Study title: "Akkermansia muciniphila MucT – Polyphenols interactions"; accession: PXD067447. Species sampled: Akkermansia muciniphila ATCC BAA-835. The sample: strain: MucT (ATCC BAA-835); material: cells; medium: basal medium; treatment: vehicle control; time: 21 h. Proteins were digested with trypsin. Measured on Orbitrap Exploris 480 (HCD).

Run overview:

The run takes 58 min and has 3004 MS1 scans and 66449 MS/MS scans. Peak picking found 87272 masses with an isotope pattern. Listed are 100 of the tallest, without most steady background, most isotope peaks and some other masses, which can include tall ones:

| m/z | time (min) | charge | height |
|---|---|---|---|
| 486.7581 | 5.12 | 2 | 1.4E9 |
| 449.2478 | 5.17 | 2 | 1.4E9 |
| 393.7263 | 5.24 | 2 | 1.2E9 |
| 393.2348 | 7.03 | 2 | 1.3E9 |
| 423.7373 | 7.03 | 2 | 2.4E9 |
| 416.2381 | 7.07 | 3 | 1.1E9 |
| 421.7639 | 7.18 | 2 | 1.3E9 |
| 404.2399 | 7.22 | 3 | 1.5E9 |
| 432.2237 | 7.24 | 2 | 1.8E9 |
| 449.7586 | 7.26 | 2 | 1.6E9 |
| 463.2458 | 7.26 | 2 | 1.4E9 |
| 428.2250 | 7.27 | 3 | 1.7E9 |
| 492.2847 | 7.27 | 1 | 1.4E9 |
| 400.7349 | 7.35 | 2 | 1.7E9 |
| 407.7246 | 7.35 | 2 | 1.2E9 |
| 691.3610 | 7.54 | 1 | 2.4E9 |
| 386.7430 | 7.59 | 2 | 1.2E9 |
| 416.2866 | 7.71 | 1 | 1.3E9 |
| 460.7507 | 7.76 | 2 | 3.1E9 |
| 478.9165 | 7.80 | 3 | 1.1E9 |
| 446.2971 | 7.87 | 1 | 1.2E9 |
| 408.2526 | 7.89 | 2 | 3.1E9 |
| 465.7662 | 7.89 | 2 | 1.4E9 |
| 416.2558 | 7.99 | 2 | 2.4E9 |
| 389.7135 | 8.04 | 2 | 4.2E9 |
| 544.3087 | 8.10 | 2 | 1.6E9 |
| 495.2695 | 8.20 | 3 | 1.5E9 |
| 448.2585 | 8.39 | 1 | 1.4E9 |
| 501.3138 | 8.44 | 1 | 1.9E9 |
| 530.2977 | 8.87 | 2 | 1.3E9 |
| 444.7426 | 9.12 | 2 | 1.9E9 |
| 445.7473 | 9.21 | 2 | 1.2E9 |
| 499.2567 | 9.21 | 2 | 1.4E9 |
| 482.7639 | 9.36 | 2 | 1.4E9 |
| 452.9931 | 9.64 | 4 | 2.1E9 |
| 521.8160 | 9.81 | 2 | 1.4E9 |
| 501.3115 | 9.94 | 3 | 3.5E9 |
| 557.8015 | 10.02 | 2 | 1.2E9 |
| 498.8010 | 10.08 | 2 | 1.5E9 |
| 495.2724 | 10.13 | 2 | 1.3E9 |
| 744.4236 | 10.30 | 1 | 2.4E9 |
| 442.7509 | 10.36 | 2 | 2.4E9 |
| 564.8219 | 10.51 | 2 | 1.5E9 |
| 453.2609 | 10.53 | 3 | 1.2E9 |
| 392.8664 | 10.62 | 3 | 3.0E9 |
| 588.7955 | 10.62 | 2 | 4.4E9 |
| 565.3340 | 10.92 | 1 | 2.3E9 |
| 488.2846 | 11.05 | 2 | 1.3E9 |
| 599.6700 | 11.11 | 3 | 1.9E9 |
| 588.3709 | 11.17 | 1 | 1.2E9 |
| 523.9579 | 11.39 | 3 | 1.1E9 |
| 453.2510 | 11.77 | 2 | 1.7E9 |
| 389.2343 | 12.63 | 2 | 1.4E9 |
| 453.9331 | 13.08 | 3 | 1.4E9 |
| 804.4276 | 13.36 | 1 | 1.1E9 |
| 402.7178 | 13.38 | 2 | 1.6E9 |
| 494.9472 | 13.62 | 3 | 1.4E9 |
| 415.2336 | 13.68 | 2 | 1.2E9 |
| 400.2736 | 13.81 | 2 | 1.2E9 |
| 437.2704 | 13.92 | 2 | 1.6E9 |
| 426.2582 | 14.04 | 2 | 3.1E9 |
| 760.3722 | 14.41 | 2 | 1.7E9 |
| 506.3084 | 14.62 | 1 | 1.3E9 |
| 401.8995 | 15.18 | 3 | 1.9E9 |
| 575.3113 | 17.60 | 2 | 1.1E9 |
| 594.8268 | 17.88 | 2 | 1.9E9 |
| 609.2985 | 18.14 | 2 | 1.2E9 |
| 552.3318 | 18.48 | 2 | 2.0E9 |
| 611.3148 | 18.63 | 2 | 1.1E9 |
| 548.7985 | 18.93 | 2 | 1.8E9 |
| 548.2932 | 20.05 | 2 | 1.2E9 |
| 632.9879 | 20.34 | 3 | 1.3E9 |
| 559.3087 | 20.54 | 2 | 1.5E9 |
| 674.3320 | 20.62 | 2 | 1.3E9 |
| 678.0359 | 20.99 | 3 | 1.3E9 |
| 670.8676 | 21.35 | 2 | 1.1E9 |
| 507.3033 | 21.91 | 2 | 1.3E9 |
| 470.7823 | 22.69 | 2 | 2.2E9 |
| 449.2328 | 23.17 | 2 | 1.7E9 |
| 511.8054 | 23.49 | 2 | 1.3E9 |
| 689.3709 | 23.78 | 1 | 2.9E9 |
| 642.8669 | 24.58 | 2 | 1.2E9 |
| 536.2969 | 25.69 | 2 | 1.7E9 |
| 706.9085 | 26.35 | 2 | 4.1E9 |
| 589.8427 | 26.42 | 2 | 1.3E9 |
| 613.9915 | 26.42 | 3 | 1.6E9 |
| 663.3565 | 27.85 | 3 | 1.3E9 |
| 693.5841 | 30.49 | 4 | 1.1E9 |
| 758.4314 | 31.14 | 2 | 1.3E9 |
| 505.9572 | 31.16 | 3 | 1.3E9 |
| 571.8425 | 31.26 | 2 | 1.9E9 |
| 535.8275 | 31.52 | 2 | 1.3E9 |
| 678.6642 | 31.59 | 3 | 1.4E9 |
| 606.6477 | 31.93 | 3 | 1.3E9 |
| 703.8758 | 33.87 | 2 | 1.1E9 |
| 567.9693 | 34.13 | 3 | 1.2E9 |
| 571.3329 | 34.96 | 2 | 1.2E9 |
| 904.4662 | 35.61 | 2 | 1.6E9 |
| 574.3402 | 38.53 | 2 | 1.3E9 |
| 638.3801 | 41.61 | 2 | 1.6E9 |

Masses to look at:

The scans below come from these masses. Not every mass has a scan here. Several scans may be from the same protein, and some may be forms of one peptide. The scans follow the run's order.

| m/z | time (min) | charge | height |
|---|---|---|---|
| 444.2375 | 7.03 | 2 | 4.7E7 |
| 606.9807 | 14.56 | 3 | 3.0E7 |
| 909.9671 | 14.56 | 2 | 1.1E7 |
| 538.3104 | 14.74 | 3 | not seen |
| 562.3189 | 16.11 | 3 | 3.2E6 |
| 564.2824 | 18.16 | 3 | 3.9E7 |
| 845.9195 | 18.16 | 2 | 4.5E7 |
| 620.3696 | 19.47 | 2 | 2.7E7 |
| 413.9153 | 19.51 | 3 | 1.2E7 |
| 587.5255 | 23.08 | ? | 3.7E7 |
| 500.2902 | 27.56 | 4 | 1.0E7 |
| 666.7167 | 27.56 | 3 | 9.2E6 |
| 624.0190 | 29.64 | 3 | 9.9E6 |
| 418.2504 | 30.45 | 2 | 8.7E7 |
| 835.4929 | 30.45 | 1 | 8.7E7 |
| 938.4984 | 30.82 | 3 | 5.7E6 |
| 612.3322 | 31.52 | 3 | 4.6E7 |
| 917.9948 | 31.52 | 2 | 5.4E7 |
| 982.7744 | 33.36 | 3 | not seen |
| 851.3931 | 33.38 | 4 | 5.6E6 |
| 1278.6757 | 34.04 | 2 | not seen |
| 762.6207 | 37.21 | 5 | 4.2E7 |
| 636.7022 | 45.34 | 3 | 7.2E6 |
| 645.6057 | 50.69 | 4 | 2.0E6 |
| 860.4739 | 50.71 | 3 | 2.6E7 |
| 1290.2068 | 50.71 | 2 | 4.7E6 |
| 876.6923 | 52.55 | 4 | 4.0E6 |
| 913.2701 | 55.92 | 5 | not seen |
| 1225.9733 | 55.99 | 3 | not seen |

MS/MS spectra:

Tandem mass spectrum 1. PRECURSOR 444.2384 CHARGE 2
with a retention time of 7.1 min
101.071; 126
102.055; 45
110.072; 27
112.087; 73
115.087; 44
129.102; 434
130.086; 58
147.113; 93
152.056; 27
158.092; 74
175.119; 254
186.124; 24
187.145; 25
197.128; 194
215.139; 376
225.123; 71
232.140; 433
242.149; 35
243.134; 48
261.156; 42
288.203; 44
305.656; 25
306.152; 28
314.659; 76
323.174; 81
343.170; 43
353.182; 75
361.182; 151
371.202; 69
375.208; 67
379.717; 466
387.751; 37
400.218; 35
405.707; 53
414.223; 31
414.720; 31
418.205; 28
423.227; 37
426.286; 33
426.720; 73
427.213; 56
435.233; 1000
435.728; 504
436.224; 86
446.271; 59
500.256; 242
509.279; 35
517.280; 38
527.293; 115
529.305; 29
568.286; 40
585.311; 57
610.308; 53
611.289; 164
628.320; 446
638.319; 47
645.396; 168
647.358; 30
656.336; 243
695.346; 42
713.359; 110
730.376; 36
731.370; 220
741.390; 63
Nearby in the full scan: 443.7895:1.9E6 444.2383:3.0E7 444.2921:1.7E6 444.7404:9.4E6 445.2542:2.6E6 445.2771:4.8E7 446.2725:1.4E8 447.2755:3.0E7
Sequence: ELQREGR [0.99]
From: Trigger factor (tig, B2UQZ3)
Marked peaks: {"Q immonium": 101.071, "a1": 102.055, "R-NH3 immonium": 112.087, "y1-NH3": 158.092, "y1": 175.119, "a2": 215.139, "b2-H2O": 225.123, "y2": 232.140, "int(LQ)": 242.149, "b2": 243.134, "y5-NH3²⁺": 314.659, "y5²⁺": 323.174, "y3-H2O": 343.170, "b3-H2O": 353.182, "y3": 361.182, "y6-NH3²⁺": 371.202, "y6²⁺": 379.717, "parent-H2O²⁺": 435.233, "parent-NH3²⁺": 435.728, "y4-NH3": 500.256, "b4-H2O": 509.279, "y4": 517.280, "b4": 527.293, "y5-NH3": 628.320, "b5-H2O": 638.319, "b5": 656.336, "b6-H2O": 695.346, "b6": 713.359}

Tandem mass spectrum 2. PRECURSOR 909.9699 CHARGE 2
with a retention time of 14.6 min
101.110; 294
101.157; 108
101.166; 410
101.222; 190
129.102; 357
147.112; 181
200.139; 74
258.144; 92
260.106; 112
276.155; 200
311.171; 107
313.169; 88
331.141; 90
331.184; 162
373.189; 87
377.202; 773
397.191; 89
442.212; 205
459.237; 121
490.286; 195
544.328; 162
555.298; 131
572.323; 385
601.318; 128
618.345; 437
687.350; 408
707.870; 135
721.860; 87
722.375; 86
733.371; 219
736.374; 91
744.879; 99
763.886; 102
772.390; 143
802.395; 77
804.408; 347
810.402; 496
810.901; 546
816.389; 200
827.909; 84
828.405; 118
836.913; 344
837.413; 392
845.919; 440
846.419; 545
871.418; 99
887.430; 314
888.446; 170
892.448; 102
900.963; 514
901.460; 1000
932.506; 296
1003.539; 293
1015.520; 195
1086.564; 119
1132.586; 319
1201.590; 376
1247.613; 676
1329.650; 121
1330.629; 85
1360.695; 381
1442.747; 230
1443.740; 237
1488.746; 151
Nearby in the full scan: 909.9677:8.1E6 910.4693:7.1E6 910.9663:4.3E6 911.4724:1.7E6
Sequence: KAMQIDEAKADQITEK [0.99]
From: Trigger factor (tig, B2UQZ3)
Marked peaks: {"y1-H2O": 129.102, "y1": 147.112, "b2": 200.139, "y2-H2O": 258.144, "int(MQ)": 260.106, "y2": 276.155, "b3-H2O": 313.169, "int(AMQ)": 331.141, "b3": 331.184, "int(MQI)": 373.189, "y3": 377.202, "b4-NH3": 442.212, "b4": 459.237, "y4": 490.286, "a5": 544.328, "b5-NH3": 555.298, "b5": 572.323, "y5-NH3": 601.318, "y5": 618.345, "b6": 687.350, "b13²⁺": 721.860, "y6": 733.371, "y13-NH3²⁺": 736.374, "y13²⁺": 744.879, "b14-NH3²⁺": 763.886, "b14²⁺": 772.390, "y7": 804.408, "y14²⁺": 810.402, "y14²⁺+i": 810.901, "b7": 816.389, "b15-H2O²⁺": 827.909, "b15-NH3²⁺": 828.405, "b15²⁺": 836.913, "y15-NH3²⁺": 837.413, "y15²⁺": 845.919, "y15²⁺+i": 846.419, "b8": 887.430, "parent-H2O²⁺": 900.963, "parent-NH3²⁺": 901.460, "y8": 932.506, "y9": 1003.539, "b9": 1015.520, "b10": 1086.564, "y10": 1132.586, "b11": 1201.590, "y11": 1247.613, "b12": 1329.650, "y12": 1360.695, "b13": 1442.747, "b13+i": 1443.740, "y13": 1488.746}

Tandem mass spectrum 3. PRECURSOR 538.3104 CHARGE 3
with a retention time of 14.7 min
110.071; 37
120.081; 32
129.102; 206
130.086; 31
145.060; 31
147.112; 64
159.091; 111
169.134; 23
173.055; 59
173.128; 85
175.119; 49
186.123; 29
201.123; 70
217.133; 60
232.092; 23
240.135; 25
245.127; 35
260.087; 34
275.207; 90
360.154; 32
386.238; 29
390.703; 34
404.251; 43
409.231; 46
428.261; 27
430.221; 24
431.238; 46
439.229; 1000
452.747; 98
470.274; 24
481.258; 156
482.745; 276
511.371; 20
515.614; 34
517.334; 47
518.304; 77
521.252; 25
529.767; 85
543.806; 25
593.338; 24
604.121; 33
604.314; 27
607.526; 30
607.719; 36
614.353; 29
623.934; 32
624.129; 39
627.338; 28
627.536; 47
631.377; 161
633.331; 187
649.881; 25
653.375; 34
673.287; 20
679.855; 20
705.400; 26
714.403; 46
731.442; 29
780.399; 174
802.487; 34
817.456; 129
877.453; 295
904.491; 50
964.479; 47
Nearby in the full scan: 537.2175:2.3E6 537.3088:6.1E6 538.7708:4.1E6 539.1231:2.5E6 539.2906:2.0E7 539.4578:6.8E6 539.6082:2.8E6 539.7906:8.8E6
Sequence: GKELVFHATVKEVR [0.90]
From: Trigger factor (tig, B2UQZ3)
Marked peaks: {"H immonium": 110.071, "F immonium": 120.081, "y1": 175.119, "b2": 186.123, "y8²⁺": 470.274, "y9²⁺": 543.806, "y10²⁺": 593.338, "y11²⁺": 649.881, "y12-H2O²⁺": 705.400, "y12²⁺": 714.403, "y6": 731.442, "y7": 802.487}
Another precursor seems to contribute: DGSWNIEKK, charge 2, m/z 538.77; its peaks: y1 147.112, b2 173.055, b3 260.087, y2 275.207, y3 404.251, y4 517.334, y5 631.377, y6 817.456, y7 904.491

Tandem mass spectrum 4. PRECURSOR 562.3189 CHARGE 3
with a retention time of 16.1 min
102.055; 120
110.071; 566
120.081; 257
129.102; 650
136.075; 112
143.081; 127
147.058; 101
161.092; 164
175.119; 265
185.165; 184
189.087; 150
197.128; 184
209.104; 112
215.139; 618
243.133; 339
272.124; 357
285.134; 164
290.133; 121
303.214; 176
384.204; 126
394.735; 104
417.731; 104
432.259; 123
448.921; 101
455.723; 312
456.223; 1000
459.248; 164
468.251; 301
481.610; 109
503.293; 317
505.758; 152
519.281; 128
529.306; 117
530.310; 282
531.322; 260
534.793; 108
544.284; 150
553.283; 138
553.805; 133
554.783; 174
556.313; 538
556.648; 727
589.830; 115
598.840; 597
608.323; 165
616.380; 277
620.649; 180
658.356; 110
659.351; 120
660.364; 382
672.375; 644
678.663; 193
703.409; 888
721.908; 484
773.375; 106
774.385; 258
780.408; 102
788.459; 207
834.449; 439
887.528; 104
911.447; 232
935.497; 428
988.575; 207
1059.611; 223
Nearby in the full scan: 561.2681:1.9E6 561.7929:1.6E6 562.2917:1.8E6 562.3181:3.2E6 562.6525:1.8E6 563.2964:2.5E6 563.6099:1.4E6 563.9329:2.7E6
Sequence: ELVFHATVKEVREK [0.99]
From: Trigger factor (tig, B2UQZ3)
Marked peaks: {"a1": 102.055, "H immonium": 110.071, "F immonium": 120.081, "y1-H2O": 129.102, "int(HA)": 209.104, "a2": 215.139, "b2": 243.133, "int(FH)": 285.134, "int(VFH)": 384.204, "y6²⁺": 394.735, "y3": 432.259, "y12³⁺": 481.610, "y9²⁺": 530.310, "y4": 531.322, "parent-H2O³⁺": 556.313, "parent-NH3³⁺": 556.648, "y10-H2O²⁺": 589.830, "y10²⁺": 598.840, "b5-H2O": 608.323, "y5": 660.364, "y11²⁺": 672.375, "y12²⁺": 721.908, "b7-H2O": 780.408, "y6": 788.459, "y7": 887.528, "y8": 988.575, "y9": 1059.611}

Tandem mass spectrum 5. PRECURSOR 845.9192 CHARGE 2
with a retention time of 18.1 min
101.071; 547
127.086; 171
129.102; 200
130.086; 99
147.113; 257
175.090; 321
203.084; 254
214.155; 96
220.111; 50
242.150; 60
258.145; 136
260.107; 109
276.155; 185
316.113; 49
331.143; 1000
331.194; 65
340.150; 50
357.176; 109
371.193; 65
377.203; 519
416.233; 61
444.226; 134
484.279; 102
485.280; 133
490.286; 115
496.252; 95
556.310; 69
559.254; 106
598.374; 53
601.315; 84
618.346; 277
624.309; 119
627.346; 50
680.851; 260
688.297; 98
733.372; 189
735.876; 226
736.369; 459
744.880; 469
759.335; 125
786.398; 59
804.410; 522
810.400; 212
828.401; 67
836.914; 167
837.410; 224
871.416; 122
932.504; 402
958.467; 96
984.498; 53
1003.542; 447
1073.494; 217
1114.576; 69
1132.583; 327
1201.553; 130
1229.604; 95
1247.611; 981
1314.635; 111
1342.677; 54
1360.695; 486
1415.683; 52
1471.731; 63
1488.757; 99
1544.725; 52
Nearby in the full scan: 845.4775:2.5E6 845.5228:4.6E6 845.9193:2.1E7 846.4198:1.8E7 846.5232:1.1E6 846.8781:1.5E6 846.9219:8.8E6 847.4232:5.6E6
Against scan 2, this peptide measures about 128.10 Da lighter. Shared peaks include scan 2's y8, y9, y10, y11, y12, y13, y13²⁺ and y14²⁺. Shifted by that mass: scan 2's b3 to 203.084 (b2 here), b4 to 331.143 (b3 here), b5 to 444.226 (b4 here), b6 to 559.254 (b5 here), b7 to 688.297 (b6 here).
Sequence: AMQIDEAKADQITEK [0.99]
From: Trigger factor (tig, B2UQZ3)
Marked peaks: {"Q immonium": 101.071, "y1-H2O": 129.102, "y1-NH3": 130.086, "y1": 147.113, "a2": 175.090, "b2": 203.084, "int(QI-CO)": 214.155, "int(QI)": 242.150, "y2-H2O": 258.145, "int(MQ)": 260.107, "y2": 276.155, "int(DEA)": 316.113, "b3": 331.143, "int(QID)": 357.176, "y3": 377.203, "a4": 416.233, "b4": 444.226, "y4": 490.286, "b5": 559.254, "y5-NH3": 601.315, "y5": 618.346, "y11²⁺": 624.309, "y12²⁺": 680.851, "b6": 688.297, "y6": 733.372, "y13-H2O²⁺": 735.876, "y13-NH3²⁺": 736.369, "y13²⁺": 744.880, "b7": 759.335, "y7-H2O": 786.398, "y7": 804.410, "y14²⁺": 810.400, "parent-H2O²⁺": 836.914, "parent-NH3²⁺": 837.410, "y8": 932.504, "b9": 958.467, "y9": 1003.542, "b10": 1073.494, "y10-H2O": 1114.576, "y10": 1132.583, "b11": 1201.553, "y11-H2O": 1229.604, "y11": 1247.611, "b12": 1314.635, "y12-H2O": 1342.677, "y12": 1360.695, "b13": 1415.683, "y13-NH3": 1471.731, "y13": 1488.757, "b14": 1544.725}

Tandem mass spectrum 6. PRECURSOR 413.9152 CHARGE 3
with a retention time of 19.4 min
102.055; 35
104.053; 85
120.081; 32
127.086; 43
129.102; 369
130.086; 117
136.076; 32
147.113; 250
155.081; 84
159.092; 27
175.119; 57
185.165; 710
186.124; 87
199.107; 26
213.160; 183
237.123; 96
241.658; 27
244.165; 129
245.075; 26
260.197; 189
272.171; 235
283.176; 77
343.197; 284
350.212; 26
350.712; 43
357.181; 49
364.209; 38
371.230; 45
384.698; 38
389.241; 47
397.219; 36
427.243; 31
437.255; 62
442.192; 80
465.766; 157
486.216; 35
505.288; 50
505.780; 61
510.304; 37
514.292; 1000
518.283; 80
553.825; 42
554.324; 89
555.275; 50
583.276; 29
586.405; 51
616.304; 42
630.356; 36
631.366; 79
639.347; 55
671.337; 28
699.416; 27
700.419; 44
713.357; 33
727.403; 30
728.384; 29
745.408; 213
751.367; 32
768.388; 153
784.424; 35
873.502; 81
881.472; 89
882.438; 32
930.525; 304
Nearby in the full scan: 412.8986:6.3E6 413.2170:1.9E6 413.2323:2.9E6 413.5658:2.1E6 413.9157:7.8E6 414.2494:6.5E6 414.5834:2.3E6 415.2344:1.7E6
Sequence: VLPGKNLEELK [0.99]
From: Trigger factor (tig, B2UQZ3)
Marked peaks: {"E immonium": 102.055, "int(PG-CO)": 127.086, "y1-H2O": 129.102, "y1-NH3": 130.086, "y1": 147.113, "int(PG)": 155.081, "a2": 185.165, "int(GK)": 186.124, "b2": 213.160, "y2": 260.197, "int(PGK)": 283.176, "y9³⁺": 343.197, "y3-H2O": 371.230, "y3": 389.241, "int(PGKN)": 397.219, "y7²⁺": 437.255, "y8²⁺": 465.766, "int(NLEE)": 486.216, "y9-H2O²⁺": 505.288, "y9-NH3²⁺": 505.780, "int(PGKNL)": 510.304, "y9²⁺": 514.292, "y4": 518.283, "y5": 631.366, "int(PGKNLE)": 639.347, "y6-H2O": 727.403, "y6-NH3": 728.384, "y6": 745.408, "y7": 873.502, "y8": 930.525}

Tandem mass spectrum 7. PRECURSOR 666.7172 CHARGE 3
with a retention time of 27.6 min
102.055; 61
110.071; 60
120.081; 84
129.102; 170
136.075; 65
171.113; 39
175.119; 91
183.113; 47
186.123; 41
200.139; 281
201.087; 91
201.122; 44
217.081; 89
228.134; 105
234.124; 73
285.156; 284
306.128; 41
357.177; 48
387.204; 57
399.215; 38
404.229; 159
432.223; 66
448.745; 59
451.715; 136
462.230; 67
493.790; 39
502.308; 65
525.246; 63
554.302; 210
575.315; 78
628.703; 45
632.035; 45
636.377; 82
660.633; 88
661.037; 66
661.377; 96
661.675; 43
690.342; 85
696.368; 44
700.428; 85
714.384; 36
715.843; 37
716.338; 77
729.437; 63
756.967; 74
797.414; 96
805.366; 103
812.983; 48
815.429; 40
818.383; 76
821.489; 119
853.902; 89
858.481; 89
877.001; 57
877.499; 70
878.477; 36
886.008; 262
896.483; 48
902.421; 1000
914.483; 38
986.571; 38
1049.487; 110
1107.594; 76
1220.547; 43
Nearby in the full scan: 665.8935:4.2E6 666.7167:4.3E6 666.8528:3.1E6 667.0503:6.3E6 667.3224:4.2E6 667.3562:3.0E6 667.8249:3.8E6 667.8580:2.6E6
Sequence: NLEELKTALKENLAQRK [0.99]
From: Trigger factor (tig, B2UQZ3)
Marked peaks: {"E immonium": 102.055, "y1-H2O": 129.102, "a2": 200.139, "b2": 228.134, "b3": 357.177, "y8²⁺": 493.790, "y4": 502.308, "y16³⁺": 628.703, "y11²⁺": 636.377, "parent-NH3³⁺": 661.037, "parent-NH3³⁺+i": 661.377, "y12²⁺": 700.428, "y6": 729.437, "y13²⁺": 756.967, "y14-NH3²⁺": 812.983, "y14²⁺": 821.489, "y7": 858.481, "y15-H2O²⁺": 877.001, "y15-NH3²⁺": 877.499, "y15²⁺": 886.008, "y8": 986.571}
Another precursor seems to contribute: LGNFPDDITADR, charge 2, m/z 667.32; its peaks: b2 171.113, y1 175.119, b3 285.156, b4 432.223, y4 462.230, y5 575.315, y6 690.342, y7 805.366, y8 902.421, y9 1049.487, y11 1220.547

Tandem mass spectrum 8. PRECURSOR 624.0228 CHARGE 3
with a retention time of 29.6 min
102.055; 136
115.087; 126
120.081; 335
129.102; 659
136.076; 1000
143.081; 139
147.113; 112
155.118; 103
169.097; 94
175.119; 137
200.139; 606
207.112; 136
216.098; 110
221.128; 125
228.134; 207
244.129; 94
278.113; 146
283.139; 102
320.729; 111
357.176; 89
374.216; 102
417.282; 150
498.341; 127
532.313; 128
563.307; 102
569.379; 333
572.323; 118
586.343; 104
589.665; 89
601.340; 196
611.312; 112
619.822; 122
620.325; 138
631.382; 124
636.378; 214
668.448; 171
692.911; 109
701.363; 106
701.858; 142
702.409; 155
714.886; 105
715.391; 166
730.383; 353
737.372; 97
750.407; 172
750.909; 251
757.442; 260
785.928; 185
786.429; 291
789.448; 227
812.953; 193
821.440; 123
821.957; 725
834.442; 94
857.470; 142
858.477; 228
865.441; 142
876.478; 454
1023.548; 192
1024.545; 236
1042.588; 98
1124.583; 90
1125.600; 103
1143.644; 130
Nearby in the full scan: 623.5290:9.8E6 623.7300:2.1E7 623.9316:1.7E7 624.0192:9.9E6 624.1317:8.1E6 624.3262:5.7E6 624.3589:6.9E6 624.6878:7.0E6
Against scan 7, the neutral mass is about 128.08 Da lighter. Shared peaks include scan 7's b2 and b3. Shifted by that mass, divided by the ion's charge: that scan's y4 to 374.216 (y3 here), y6 to 601.340 (y5 here), y7 to 730.383 (y6 here), y8 to 858.477 (y7 here), y11²⁺ to 572.323 (y10²⁺ here).
Sequence: NLEELKTALKENLAQR [0.90]
From: Trigger factor (tig, B2UQZ3)
Marked peaks: {"E immonium": 102.055, "y1": 175.119, "a2": 200.139, "b2": 228.134, "b3": 357.176, "y3": 374.216, "y10²⁺": 572.323, "y5": 601.340, "y11²⁺": 636.378, "y12²⁺": 692.911, "y6": 730.383, "y13²⁺": 757.442, "y14-H2O²⁺": 812.953, "y14²⁺": 821.957, "y7": 858.477, "y9": 1042.588, "y10": 1143.644}

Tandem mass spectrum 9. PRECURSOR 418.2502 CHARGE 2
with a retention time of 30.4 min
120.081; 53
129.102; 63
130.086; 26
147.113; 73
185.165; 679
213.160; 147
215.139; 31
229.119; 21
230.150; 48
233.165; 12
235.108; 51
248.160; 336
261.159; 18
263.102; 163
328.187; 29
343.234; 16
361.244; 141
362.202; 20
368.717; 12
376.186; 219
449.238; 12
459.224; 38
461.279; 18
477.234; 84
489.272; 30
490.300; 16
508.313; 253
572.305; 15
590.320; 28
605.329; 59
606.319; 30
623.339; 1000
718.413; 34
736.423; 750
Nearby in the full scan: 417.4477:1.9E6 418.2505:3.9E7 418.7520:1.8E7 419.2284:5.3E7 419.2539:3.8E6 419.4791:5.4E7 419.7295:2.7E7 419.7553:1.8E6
Sequence: VLDFLTK [0.99]
From: Trigger factor (tig, B2UQZ3)
Marked peaks: {"F immonium": 120.081, "y1-H2O": 129.102, "y1-NH3": 130.086, "y1": 147.113, "a2": 185.165, "b2": 213.160, "int(LT)": 215.139, "int(LD)": 229.119, "y2-H2O": 230.150, "int(FL-CO)": 233.165, "int(DF-CO)": 235.108, "y2": 248.160, "int(FL)": 261.159, "int(DF)": 263.102, "b3": 328.187, "y3-H2O": 343.234, "y3": 361.244, "y6²⁺": 368.717, "int(LDF)": 376.186, "int(DFLT)": 477.234, "int(LDFL)": 489.272, "y4-H2O": 490.300, "y4": 508.313, "y5-H2O": 605.329, "y5": 623.339, "y6-H2O": 718.413, "y6": 736.423}

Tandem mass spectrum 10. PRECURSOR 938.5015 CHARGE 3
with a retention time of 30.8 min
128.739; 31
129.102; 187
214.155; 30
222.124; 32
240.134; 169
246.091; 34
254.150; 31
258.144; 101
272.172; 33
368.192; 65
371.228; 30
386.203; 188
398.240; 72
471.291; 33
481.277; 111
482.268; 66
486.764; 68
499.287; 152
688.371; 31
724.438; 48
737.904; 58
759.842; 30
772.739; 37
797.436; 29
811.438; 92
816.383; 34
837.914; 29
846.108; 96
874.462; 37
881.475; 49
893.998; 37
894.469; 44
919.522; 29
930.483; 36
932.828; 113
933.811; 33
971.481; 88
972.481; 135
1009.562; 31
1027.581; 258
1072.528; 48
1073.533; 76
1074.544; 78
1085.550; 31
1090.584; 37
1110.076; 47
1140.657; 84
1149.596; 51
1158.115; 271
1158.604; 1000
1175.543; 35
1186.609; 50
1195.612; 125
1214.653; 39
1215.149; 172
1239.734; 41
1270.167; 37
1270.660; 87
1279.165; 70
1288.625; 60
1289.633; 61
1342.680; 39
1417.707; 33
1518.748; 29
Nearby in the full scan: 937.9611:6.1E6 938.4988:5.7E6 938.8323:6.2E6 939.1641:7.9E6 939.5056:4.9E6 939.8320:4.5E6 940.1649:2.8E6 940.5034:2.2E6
Sequence: EKQLPAMDDAFAEKVLPGKNLEELK [0.90]
From: Trigger factor (tig, B2UQZ3)
Marked peaks: {"y1-H2O": 129.102, "b2-H2O": 240.134, "b2": 258.144, "b3-H2O": 368.192, "y3-H2O": 371.228, "b3": 386.203, "a4": 471.291, "b4-H2O": 481.277, "b4-NH3": 482.268, "b4": 499.287, "parent-NH3³⁺": 932.828, "y9-H2O": 1009.562, "y9": 1027.581, "y10": 1140.657, "y21-NH3²⁺": 1149.596, "y21²⁺": 1158.115, "y22²⁺": 1214.653, "y11": 1239.734, "y23-NH3²⁺": 1270.167, "y23-NH3²⁺+i": 1270.660}

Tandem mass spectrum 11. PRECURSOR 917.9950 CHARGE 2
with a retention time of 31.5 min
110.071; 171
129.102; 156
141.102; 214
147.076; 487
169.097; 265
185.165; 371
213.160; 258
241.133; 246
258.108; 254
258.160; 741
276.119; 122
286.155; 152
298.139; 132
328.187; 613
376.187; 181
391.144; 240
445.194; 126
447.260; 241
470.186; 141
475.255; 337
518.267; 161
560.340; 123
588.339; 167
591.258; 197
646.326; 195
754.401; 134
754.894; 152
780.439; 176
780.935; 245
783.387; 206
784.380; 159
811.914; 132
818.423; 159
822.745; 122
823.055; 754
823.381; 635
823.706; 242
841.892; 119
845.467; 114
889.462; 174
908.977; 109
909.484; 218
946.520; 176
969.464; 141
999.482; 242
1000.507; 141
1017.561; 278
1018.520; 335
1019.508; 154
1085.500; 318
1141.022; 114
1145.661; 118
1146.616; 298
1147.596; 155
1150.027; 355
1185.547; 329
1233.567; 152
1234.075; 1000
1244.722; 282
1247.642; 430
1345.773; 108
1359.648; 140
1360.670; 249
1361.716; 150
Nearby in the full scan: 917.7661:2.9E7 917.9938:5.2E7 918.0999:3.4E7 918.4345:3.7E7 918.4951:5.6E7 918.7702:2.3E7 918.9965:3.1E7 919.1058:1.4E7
Compared with scan 9, this peptide measures about 999.49 Da heavier. The peaks in common include that scan's b2 and b3. Moved by the same mass: scan 9's y2 to 1247.642 (y11 here).
Sequence: VLDFLTKEAKVTVDEQ [0.99]
From: Trigger factor (tig, B2UQZ3)
Marked peaks: {"y1": 147.076, "a2": 185.165, "b2": 213.160, "y2-H2O": 258.108, "y2": 276.119, "b3": 328.187, "int(LDF)": 376.187, "y3": 391.144, "int(TVDE)": 445.194, "a4": 447.260, "b4": 475.255, "a5": 560.340, "b5": 588.339, "y5": 591.258, "y13²⁺": 754.401, "b14²⁺": 780.439, "b14²⁺+i": 780.935, "y14²⁺": 811.914, "y7": 818.423, "y8": 889.462, "parent-H2O²⁺": 908.977, "parent-NH3²⁺": 909.484, "b8": 946.520, "y9-H2O": 1000.507, "b9": 1017.561, "b10": 1145.661, "b11": 1244.722, "y11": 1247.642, "b12": 1345.773}
Another precursor seems to contribute: WVPAEGDTTINHAGWFWHQGQASR, charge 3, m/z 917.77; its peaks: b2 286.155, y5 518.267, y6 646.326, y7 783.387, y8 969.464

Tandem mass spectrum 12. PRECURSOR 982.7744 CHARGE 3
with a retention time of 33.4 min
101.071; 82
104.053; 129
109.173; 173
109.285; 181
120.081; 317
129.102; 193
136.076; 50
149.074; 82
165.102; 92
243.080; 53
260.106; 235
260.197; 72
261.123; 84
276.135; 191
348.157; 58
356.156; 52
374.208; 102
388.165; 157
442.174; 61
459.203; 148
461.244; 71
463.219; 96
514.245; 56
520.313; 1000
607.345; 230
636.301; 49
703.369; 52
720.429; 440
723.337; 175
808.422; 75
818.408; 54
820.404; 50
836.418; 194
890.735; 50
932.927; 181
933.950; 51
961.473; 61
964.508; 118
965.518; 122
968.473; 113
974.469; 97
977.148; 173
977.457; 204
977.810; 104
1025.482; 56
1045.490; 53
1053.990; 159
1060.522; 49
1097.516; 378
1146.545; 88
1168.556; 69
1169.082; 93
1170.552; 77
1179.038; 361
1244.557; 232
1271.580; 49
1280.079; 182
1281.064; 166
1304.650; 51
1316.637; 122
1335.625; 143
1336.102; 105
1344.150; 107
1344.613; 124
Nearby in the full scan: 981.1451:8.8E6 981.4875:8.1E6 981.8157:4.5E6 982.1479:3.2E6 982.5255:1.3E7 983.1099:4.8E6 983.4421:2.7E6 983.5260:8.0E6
Sequence: MQQAMYSGNAPADMDKFVEEAREEAK [0.90]
From: Trigger factor (tig, B2UQZ3)
Marked peaks: {"Q immonium": 101.071, "M immonium": 104.053, "F immonium": 120.081, "y1-H2O": 129.102, "Y immonium": 136.076, "b2-NH3": 243.080, "b2": 260.106, "b3": 388.165, "b4-NH3": 442.174, "b4": 459.203, "y6": 703.369, "y18²⁺": 1025.482, "y19-NH3²⁺": 1045.490, "y19²⁺": 1053.990, "y9": 1060.522, "y20²⁺": 1097.516, "y21²⁺": 1179.038, "y22²⁺": 1244.557, "y23²⁺": 1280.079}

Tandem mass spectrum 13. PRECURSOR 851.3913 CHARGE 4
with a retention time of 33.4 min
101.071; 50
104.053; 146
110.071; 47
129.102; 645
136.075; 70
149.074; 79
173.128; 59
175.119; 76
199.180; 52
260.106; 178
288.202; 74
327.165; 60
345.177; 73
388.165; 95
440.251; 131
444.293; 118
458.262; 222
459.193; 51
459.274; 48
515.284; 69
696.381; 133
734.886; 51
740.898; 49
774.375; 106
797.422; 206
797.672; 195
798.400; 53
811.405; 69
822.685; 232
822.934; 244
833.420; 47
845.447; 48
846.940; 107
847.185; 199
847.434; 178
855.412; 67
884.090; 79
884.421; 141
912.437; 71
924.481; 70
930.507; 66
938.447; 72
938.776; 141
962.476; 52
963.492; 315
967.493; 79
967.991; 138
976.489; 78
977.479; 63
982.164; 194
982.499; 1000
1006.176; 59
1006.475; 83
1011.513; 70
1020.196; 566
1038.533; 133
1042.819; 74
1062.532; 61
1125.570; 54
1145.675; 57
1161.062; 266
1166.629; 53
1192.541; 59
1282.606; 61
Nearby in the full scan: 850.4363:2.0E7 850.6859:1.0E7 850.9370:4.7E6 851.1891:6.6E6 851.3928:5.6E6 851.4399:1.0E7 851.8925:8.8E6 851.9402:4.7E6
Sequence: MQQAMYSGNAPADMDKFVEEAREEAKQEAK [0.60]
From: Trigger factor (tig, B2UQZ3), if the peptide is right
Marked peaks: {"Q immonium": 101.071, "M immonium": 104.053, "y1-H2O": 129.102, "Y immonium": 136.075, "b2": 260.106, "b3": 388.165, "y20³⁺": 774.375, "y24³⁺": 884.090, "y24³⁺+i": 884.421, "y25³⁺": 938.447, "y25³⁺+i": 938.776, "y20²⁺": 1161.062}
Another precursor seems to contribute: DTKLGPEEITRDIPNAGDEALKNLDHDGVIR, charge 4, m/z 851.19; its peaks: y1 175.119, y2 288.202, b3 345.177, y4 444.293, b4 458.262, b5 515.284, y6 696.381, y7 811.405, y9 1038.533, y10 1166.629

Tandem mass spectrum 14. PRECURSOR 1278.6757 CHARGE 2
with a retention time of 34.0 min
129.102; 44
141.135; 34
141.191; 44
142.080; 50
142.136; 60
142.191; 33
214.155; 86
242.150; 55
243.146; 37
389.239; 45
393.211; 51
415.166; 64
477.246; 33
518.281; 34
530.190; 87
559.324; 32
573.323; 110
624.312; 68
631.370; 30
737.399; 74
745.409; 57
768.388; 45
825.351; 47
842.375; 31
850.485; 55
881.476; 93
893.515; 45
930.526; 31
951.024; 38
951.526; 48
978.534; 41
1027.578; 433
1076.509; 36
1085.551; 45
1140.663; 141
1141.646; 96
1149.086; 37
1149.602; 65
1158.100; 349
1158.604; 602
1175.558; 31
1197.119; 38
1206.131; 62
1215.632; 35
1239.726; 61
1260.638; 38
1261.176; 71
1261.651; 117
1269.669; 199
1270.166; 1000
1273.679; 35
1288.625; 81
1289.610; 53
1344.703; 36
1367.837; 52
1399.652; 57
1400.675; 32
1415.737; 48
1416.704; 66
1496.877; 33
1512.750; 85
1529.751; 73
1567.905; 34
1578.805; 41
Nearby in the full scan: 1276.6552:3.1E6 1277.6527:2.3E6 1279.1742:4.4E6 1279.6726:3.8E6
Relative to scan 10, the neutral mass is about 257.15 Da lighter. The peaks in common include scan 10's y9, y10, y11 and y21²⁺.
Sequence: QLPAMDDAFAEKVLPGKNLEELK [0.99]
From: Trigger factor (tig, B2UQZ3)
Marked peaks: {"y1-H2O": 129.102, "a2": 214.155, "b2": 242.150, "int(KN)": 243.146, "y3": 389.239, "b4-NH3": 393.211, "int(PAMD)": 415.166, "y4": 518.281, "int(PAMDD)": 530.190, "y5": 631.370, "y6": 745.409, "b8-NH3": 825.351, "b8": 842.375, "y16²⁺": 893.515, "y8": 930.526, "y17²⁺": 951.024, "y17²⁺+i": 951.526, "y9": 1027.578, "y10": 1140.663, "b21²⁺": 1149.086, "y21-NH3²⁺": 1149.602, "y21²⁺": 1158.100, "y21²⁺+i": 1158.604, "b22-NH3²⁺": 1197.119, "y22-NH3²⁺": 1206.131, "y11": 1239.726, "parent-H2O²⁺": 1269.669, "parent-NH3²⁺": 1270.166, "y12": 1367.837, "b13-NH3": 1399.652, "y13": 1496.877, "b14-NH3": 1512.750, "b14": 1529.751, "y14": 1567.905}

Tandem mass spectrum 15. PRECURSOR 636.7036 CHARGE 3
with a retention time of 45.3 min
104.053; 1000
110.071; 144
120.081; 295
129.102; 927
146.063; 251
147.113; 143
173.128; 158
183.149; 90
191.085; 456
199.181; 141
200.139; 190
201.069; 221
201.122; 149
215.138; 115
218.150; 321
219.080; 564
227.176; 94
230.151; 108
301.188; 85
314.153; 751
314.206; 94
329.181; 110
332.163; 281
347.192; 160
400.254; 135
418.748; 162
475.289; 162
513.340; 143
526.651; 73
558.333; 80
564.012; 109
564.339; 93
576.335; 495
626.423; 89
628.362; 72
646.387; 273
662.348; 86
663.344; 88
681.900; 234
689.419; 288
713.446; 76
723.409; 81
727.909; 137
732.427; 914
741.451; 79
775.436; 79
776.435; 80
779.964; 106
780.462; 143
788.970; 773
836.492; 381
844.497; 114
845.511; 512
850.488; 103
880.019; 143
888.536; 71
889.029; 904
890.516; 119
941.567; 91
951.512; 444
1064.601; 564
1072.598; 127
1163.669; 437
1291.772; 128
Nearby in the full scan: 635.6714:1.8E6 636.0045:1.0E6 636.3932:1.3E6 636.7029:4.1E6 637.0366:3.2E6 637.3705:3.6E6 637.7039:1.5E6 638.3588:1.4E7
Sequence: MSLLTAKVLDFLTKEAK [0.99]
From: Trigger factor (tig, B2UQZ3)
Marked peaks: {"M immonium": 104.053, "F immonium": 120.081, "y1-H2O": 129.102, "y1": 147.113, "a2": 191.085, "int(LL-CO)": 199.181, "y2-H2O": 200.139, "b2-H2O": 201.069, "y2-NH3": 201.122, "int(LT)": 215.138, "y2": 218.150, "b2": 219.080, "int(LL)": 227.176, "int(TK)": 230.151, "int(TAK)": 301.188, "b3-H2O": 314.153, "int(SLL)": 314.206, "y3-H2O": 329.181, "b3": 332.163, "y3": 347.192, "int(TAKV)": 400.254, "y7²⁺": 418.748, "y4": 475.289, "y15³⁺": 564.012, "y5": 576.335, "y11²⁺": 646.387, "y12²⁺": 681.900, "y6": 689.419, "y13²⁺": 732.427, "y14-H2O²⁺": 779.964, "y14-NH3²⁺": 780.462, "y14²⁺": 788.970, "y7": 836.492, "b8": 844.497, "y15²⁺": 845.511, "y16-H2O²⁺": 880.019, "y16²⁺": 889.029, "y8": 951.512, "y9": 1064.601, "b10": 1072.598, "y10": 1163.669, "y11": 1291.772}

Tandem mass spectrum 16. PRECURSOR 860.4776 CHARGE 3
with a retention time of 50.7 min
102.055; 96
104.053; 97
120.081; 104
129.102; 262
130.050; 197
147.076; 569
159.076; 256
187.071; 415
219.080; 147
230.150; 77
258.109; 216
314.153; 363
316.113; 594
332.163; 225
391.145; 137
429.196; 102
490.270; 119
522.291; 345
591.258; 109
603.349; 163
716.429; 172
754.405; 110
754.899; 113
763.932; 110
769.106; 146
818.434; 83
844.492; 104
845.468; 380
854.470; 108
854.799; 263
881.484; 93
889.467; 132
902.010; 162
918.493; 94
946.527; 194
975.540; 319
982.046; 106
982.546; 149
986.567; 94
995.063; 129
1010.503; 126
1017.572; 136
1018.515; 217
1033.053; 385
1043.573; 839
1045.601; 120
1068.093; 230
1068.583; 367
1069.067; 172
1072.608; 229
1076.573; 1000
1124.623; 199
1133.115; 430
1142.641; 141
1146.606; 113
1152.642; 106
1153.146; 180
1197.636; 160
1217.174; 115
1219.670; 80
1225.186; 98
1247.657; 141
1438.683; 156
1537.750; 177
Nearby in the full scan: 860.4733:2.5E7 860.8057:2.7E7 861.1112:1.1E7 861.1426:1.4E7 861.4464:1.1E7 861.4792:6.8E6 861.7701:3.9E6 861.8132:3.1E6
Against scan 15, the neutral mass is about 671.32 Da heavier. Recurring here: that scan's b2, b3, b8 and b10. Shifted by that mass: that scan's y1 to 818.434 (y7 here), y2 to 889.467 (y8 here), y3 to 1018.515 (y9 here), y4 to 1146.606 (y10 here), y5 to 1247.657 (y11 here).
Sequence: MSLLTAKVLDFLTKEAKVTVDEQ [0.90]
From: Trigger factor (tig, B2UQZ3)
Marked peaks: {"E immonium": 102.055, "M immonium": 104.053, "F immonium": 120.081, "y1-NH3": 130.050, "y1": 147.076, "b2": 219.080, "y2-H2O": 258.109, "b3-H2O": 314.153, "b3": 332.163, "y3": 391.145, "y5": 591.258, "y13²⁺": 754.405, "y7": 818.434, "b8": 844.492, "parent-H2O³⁺": 854.470, "parent-NH3³⁺": 854.799, "b16²⁺": 881.484, "y8": 889.467, "y17²⁺": 982.046, "y17²⁺+i": 982.546, "b18-NH3²⁺": 986.567, "b18²⁺": 995.063, "y18²⁺": 1017.572, "y9": 1018.515, "b19²⁺": 1045.601, "y19²⁺": 1068.093, "b10": 1072.608, "y20²⁺": 1124.623, "y10": 1146.606, "b21²⁺": 1152.642, "b21²⁺+i": 1153.146, "b22²⁺": 1217.174, "b11": 1219.670, "y11": 1247.657}
Another precursor seems to contribute: DAELSDFIYRVEVPTELISEVR, charge 3, m/z 860.78; its peaks: b2 187.071, b3 316.113, b4 429.196, y5 603.349, y6 716.429, y7 845.468, y8 946.527, y9 1043.573, y10 1142.641, b12 1438.683, b13 1537.750

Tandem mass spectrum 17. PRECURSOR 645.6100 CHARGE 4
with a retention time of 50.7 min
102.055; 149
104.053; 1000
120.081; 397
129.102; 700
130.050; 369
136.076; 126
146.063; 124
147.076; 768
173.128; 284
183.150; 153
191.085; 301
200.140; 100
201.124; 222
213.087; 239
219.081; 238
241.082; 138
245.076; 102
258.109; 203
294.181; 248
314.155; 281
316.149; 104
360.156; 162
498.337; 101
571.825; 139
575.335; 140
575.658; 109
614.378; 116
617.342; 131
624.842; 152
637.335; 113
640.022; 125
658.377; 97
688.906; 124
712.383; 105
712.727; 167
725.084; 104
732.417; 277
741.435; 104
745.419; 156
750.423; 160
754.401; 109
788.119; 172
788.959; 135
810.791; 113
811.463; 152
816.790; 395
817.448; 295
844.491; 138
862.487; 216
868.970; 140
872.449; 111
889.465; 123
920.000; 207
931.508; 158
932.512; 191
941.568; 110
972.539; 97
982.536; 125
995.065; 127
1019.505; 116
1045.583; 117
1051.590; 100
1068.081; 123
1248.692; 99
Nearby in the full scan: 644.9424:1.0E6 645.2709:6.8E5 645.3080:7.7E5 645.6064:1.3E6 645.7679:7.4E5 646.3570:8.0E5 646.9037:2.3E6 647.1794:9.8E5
Same neutral mass as scan 16, in a different charge state and at about the same time. Shared peaks include that scan's b2, b8, b18²⁺, b19²⁺, y1, y8, y13²⁺ and y19²⁺.
Sequence: MSLLTAKVLDFLTKEAKVTVDEQ [0.90]
From: Trigger factor (tig, B2UQZ3)
Marked peaks: {"E immonium": 102.055, "M immonium": 104.053, "F immonium": 120.081, "y1-NH3": 130.050, "y1": 147.076, "int(SL-CO)": 173.128, "a2": 191.085, "int(AK)": 200.140, "int(SL)": 201.124, "b2": 219.081, "int(DE)": 245.076, "y2-H2O": 258.109, "b3-H2O": 314.155, "int(TVD)": 316.149, "b6": 617.342, "b12-NH3²⁺": 658.377, "y19³⁺": 712.383, "b7": 745.419, "y13²⁺": 754.401, "y22³⁺": 816.790, "b8": 844.491, "y8-NH3": 872.449, "y8": 889.465, "b18²⁺": 995.065, "b19²⁺": 1045.583, "y19²⁺": 1068.081}

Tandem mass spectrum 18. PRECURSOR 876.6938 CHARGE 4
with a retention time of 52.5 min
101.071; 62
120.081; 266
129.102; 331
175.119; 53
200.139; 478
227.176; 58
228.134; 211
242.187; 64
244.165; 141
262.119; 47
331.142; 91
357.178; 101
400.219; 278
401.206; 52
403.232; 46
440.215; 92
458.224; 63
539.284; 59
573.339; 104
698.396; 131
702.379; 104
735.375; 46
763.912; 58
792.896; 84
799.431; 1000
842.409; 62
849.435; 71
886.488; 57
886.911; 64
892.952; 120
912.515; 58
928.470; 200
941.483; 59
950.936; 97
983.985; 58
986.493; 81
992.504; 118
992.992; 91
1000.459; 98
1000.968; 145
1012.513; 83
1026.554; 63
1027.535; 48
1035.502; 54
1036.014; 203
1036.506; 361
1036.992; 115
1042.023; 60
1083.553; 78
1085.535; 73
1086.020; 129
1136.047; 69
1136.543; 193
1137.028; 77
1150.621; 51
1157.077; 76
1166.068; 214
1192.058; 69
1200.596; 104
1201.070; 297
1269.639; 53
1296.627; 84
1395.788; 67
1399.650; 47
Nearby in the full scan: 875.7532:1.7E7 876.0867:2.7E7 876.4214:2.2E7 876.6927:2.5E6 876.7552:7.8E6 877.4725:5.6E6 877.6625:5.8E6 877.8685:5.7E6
Sequence: AMQIDEAKADQITEKLADMLDFNLPEAVVER [0.90]
From: Trigger factor (tig, B2UQZ3)
Marked peaks: {"Q immonium": 101.071, "F immonium": 120.081, "y1": 175.119, "b3": 331.142, "int(QID)": 357.178, "y7²⁺": 400.219, "y3": 403.232, "int(DQIT)": 458.224, "y5": 573.339, "y6": 702.379, "y7": 799.431, "y22³⁺": 849.435, "y8": 912.515, "b18²⁺": 986.493, "y9": 1026.554, "b21²⁺": 1166.068, "b23²⁺": 1296.627}
Another precursor seems to contribute: IKYYLFGHGKPGAPVKEALTEVQASLDSLWAAVEKDAHSR, charge 5, m/z 877.26; its peaks: b2 242.187, y7 842.409, y8 941.483, y9 1012.513, y10 1083.553, y11 1269.639

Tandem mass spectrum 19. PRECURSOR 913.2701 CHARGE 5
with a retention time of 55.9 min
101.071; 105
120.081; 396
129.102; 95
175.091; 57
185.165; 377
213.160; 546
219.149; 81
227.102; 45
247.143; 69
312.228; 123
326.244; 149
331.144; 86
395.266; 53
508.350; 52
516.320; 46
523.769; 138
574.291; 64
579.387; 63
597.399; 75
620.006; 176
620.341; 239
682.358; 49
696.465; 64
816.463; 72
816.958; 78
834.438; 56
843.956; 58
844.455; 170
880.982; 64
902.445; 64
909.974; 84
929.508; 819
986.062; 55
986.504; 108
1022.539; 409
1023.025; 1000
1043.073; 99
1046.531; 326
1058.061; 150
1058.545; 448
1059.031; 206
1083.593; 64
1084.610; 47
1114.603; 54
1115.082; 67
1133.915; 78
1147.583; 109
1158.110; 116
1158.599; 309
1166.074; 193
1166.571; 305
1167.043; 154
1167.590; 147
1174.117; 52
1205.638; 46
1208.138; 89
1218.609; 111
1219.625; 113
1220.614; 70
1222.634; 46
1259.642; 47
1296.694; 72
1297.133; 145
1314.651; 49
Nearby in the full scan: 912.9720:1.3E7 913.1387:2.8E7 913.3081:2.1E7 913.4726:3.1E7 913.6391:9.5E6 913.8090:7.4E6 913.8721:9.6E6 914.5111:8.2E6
Relative to scan 18, this peptide measures about 1058.57 Da heavier. The peaks in common include that scan's b3, b18²⁺ and b21²⁺. Shifted by that mass, divided by the ion's charge: that scan's y7²⁺ to 929.508 (y16²⁺ here).
Sequence: AMQIDEAKADQITEKLADMLDFNLPEAVVEREVYGILQQK [0.90]
From: Trigger factor (tig, B2UQZ3)
Marked peaks: {"Q immonium": 101.071, "F immonium": 120.081, "y1-H2O": 129.102, "a2": 175.091, "b3": 331.144, "y4": 516.320, "y16³⁺": 620.006, "y16³⁺+i": 620.341, "y14²⁺": 816.463, "y14²⁺+i": 816.958, "y15²⁺": 880.982, "b24³⁺": 902.445, "y16²⁺": 929.508, "y17²⁺": 986.062, "b18²⁺": 986.504, "y18²⁺": 1043.073, "b21²⁺": 1166.074, "b21²⁺+i": 1166.571, "y20²⁺": 1174.117, "b12": 1314.651}

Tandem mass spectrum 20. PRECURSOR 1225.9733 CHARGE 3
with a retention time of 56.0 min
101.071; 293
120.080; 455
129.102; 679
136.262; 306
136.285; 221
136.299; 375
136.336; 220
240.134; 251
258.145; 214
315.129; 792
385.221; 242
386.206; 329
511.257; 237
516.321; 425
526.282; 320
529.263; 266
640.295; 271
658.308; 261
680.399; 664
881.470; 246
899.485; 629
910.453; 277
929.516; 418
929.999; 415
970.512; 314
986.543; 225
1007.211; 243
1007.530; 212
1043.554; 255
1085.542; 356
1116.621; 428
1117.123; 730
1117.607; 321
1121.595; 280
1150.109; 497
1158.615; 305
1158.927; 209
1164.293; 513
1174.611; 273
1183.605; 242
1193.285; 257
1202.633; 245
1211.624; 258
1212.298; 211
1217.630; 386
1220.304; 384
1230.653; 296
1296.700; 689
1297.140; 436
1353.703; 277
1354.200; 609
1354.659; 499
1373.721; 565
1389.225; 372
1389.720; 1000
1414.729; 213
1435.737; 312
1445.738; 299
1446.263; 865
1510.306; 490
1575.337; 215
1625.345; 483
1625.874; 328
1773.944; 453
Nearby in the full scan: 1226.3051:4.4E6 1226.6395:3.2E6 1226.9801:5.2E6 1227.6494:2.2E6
Sequence: ADQITEKLADMLDFNLPEAVVEREVYGILQQK [0.90]
From: Trigger factor (tig, B2UQZ3)
Marked peaks: {"Q immonium": 101.071, "F immonium": 120.080, "y1-H2O": 129.102, "y2-NH3": 258.145, "b3": 315.129, "y3-H2O": 385.221, "y3-NH3": 386.206, "b5-H2O": 511.257, "y4": 516.321, "b5": 529.263, "b6-H2O": 640.295, "b6": 658.308, "b8-H2O": 881.470, "b8": 899.485, "y16²⁺": 929.516, "b9": 970.512, "b10": 1085.542, "y19²⁺": 1116.621, "y19²⁺+i": 1117.123, "parent-NH3³⁺": 1220.304, "y21²⁺": 1230.653, "y23²⁺": 1353.703, "y23²⁺+i": 1354.200, "y24²⁺": 1389.225, "y24²⁺+i": 1389.720, "y25²⁺": 1445.738}

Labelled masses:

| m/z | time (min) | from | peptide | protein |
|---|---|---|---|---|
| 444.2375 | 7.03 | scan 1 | ELQREGR | tig |
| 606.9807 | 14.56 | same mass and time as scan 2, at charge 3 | KAMQIDEAKADQITEK | tig |
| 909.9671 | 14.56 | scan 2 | KAMQIDEAKADQITEK | tig |
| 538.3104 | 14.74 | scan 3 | GKELVFHATVKEVR | tig |
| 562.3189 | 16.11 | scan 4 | ELVFHATVKEVREK | tig |
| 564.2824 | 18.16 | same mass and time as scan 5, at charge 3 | AMQIDEAKADQITEK | tig |
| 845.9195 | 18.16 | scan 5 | AMQIDEAKADQITEK | tig |
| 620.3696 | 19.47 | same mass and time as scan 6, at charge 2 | VLPGKNLEELK | tig |
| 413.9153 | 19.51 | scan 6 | VLPGKNLEELK | tig |
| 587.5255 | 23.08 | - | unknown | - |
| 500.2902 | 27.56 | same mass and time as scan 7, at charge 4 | NLEELKTALKENLAQRK | tig |
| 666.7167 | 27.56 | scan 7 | NLEELKTALKENLAQRK | tig |
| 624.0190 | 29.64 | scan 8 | NLEELKTALKENLAQR | tig |
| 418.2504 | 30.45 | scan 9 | VLDFLTK | tig |
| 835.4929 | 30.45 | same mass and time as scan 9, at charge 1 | VLDFLTK | tig |
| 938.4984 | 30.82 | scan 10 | EKQLPAMDDAFAEKVLPGKNLEELK | tig |
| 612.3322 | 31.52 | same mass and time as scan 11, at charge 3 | VLDFLTKEAKVTVDEQ | tig |
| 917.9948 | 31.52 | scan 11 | VLDFLTKEAKVTVDEQ | tig |
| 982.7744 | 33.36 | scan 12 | MQQAMYSGNAPADMDKFVEEAREEAK | tig |
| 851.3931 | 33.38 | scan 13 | MQQAMYSGNAPADMDKFVEEAREEAKQEAK (uncertain) | tig, if the peptide is right |
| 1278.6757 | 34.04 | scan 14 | QLPAMDDAFAEKVLPGKNLEELK | tig |
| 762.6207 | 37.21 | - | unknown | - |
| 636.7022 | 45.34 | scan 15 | MSLLTAKVLDFLTKEAK | tig |
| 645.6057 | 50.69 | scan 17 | MSLLTAKVLDFLTKEAKVTVDEQ | tig |
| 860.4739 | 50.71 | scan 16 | MSLLTAKVLDFLTKEAKVTVDEQ | tig |
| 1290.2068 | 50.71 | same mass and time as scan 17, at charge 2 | MSLLTAKVLDFLTKEAKVTVDEQ | tig |
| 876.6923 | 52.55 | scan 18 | AMQIDEAKADQITEKLADMLDFNLPEAVVER | tig |
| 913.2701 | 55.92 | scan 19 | AMQIDEAKADQITEKLADMLDFNLPEAVVEREVYGILQQK | tig |
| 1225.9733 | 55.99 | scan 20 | ADQITEKLADMLDFNLPEAVVEREVYGILQQK | tig |

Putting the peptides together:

- Scans 1, 2, 3, 4, 5, 6, 7, 8, 9, 10, 11, 12, 14, 15, 16, 17, 18, 19 and 20: 18 peptides of Trigger factor (tig, B2UQZ3). These scans cover residues 237-352, 402-408 and 414-436 of its 436 residues. Scan 13 may belong here too.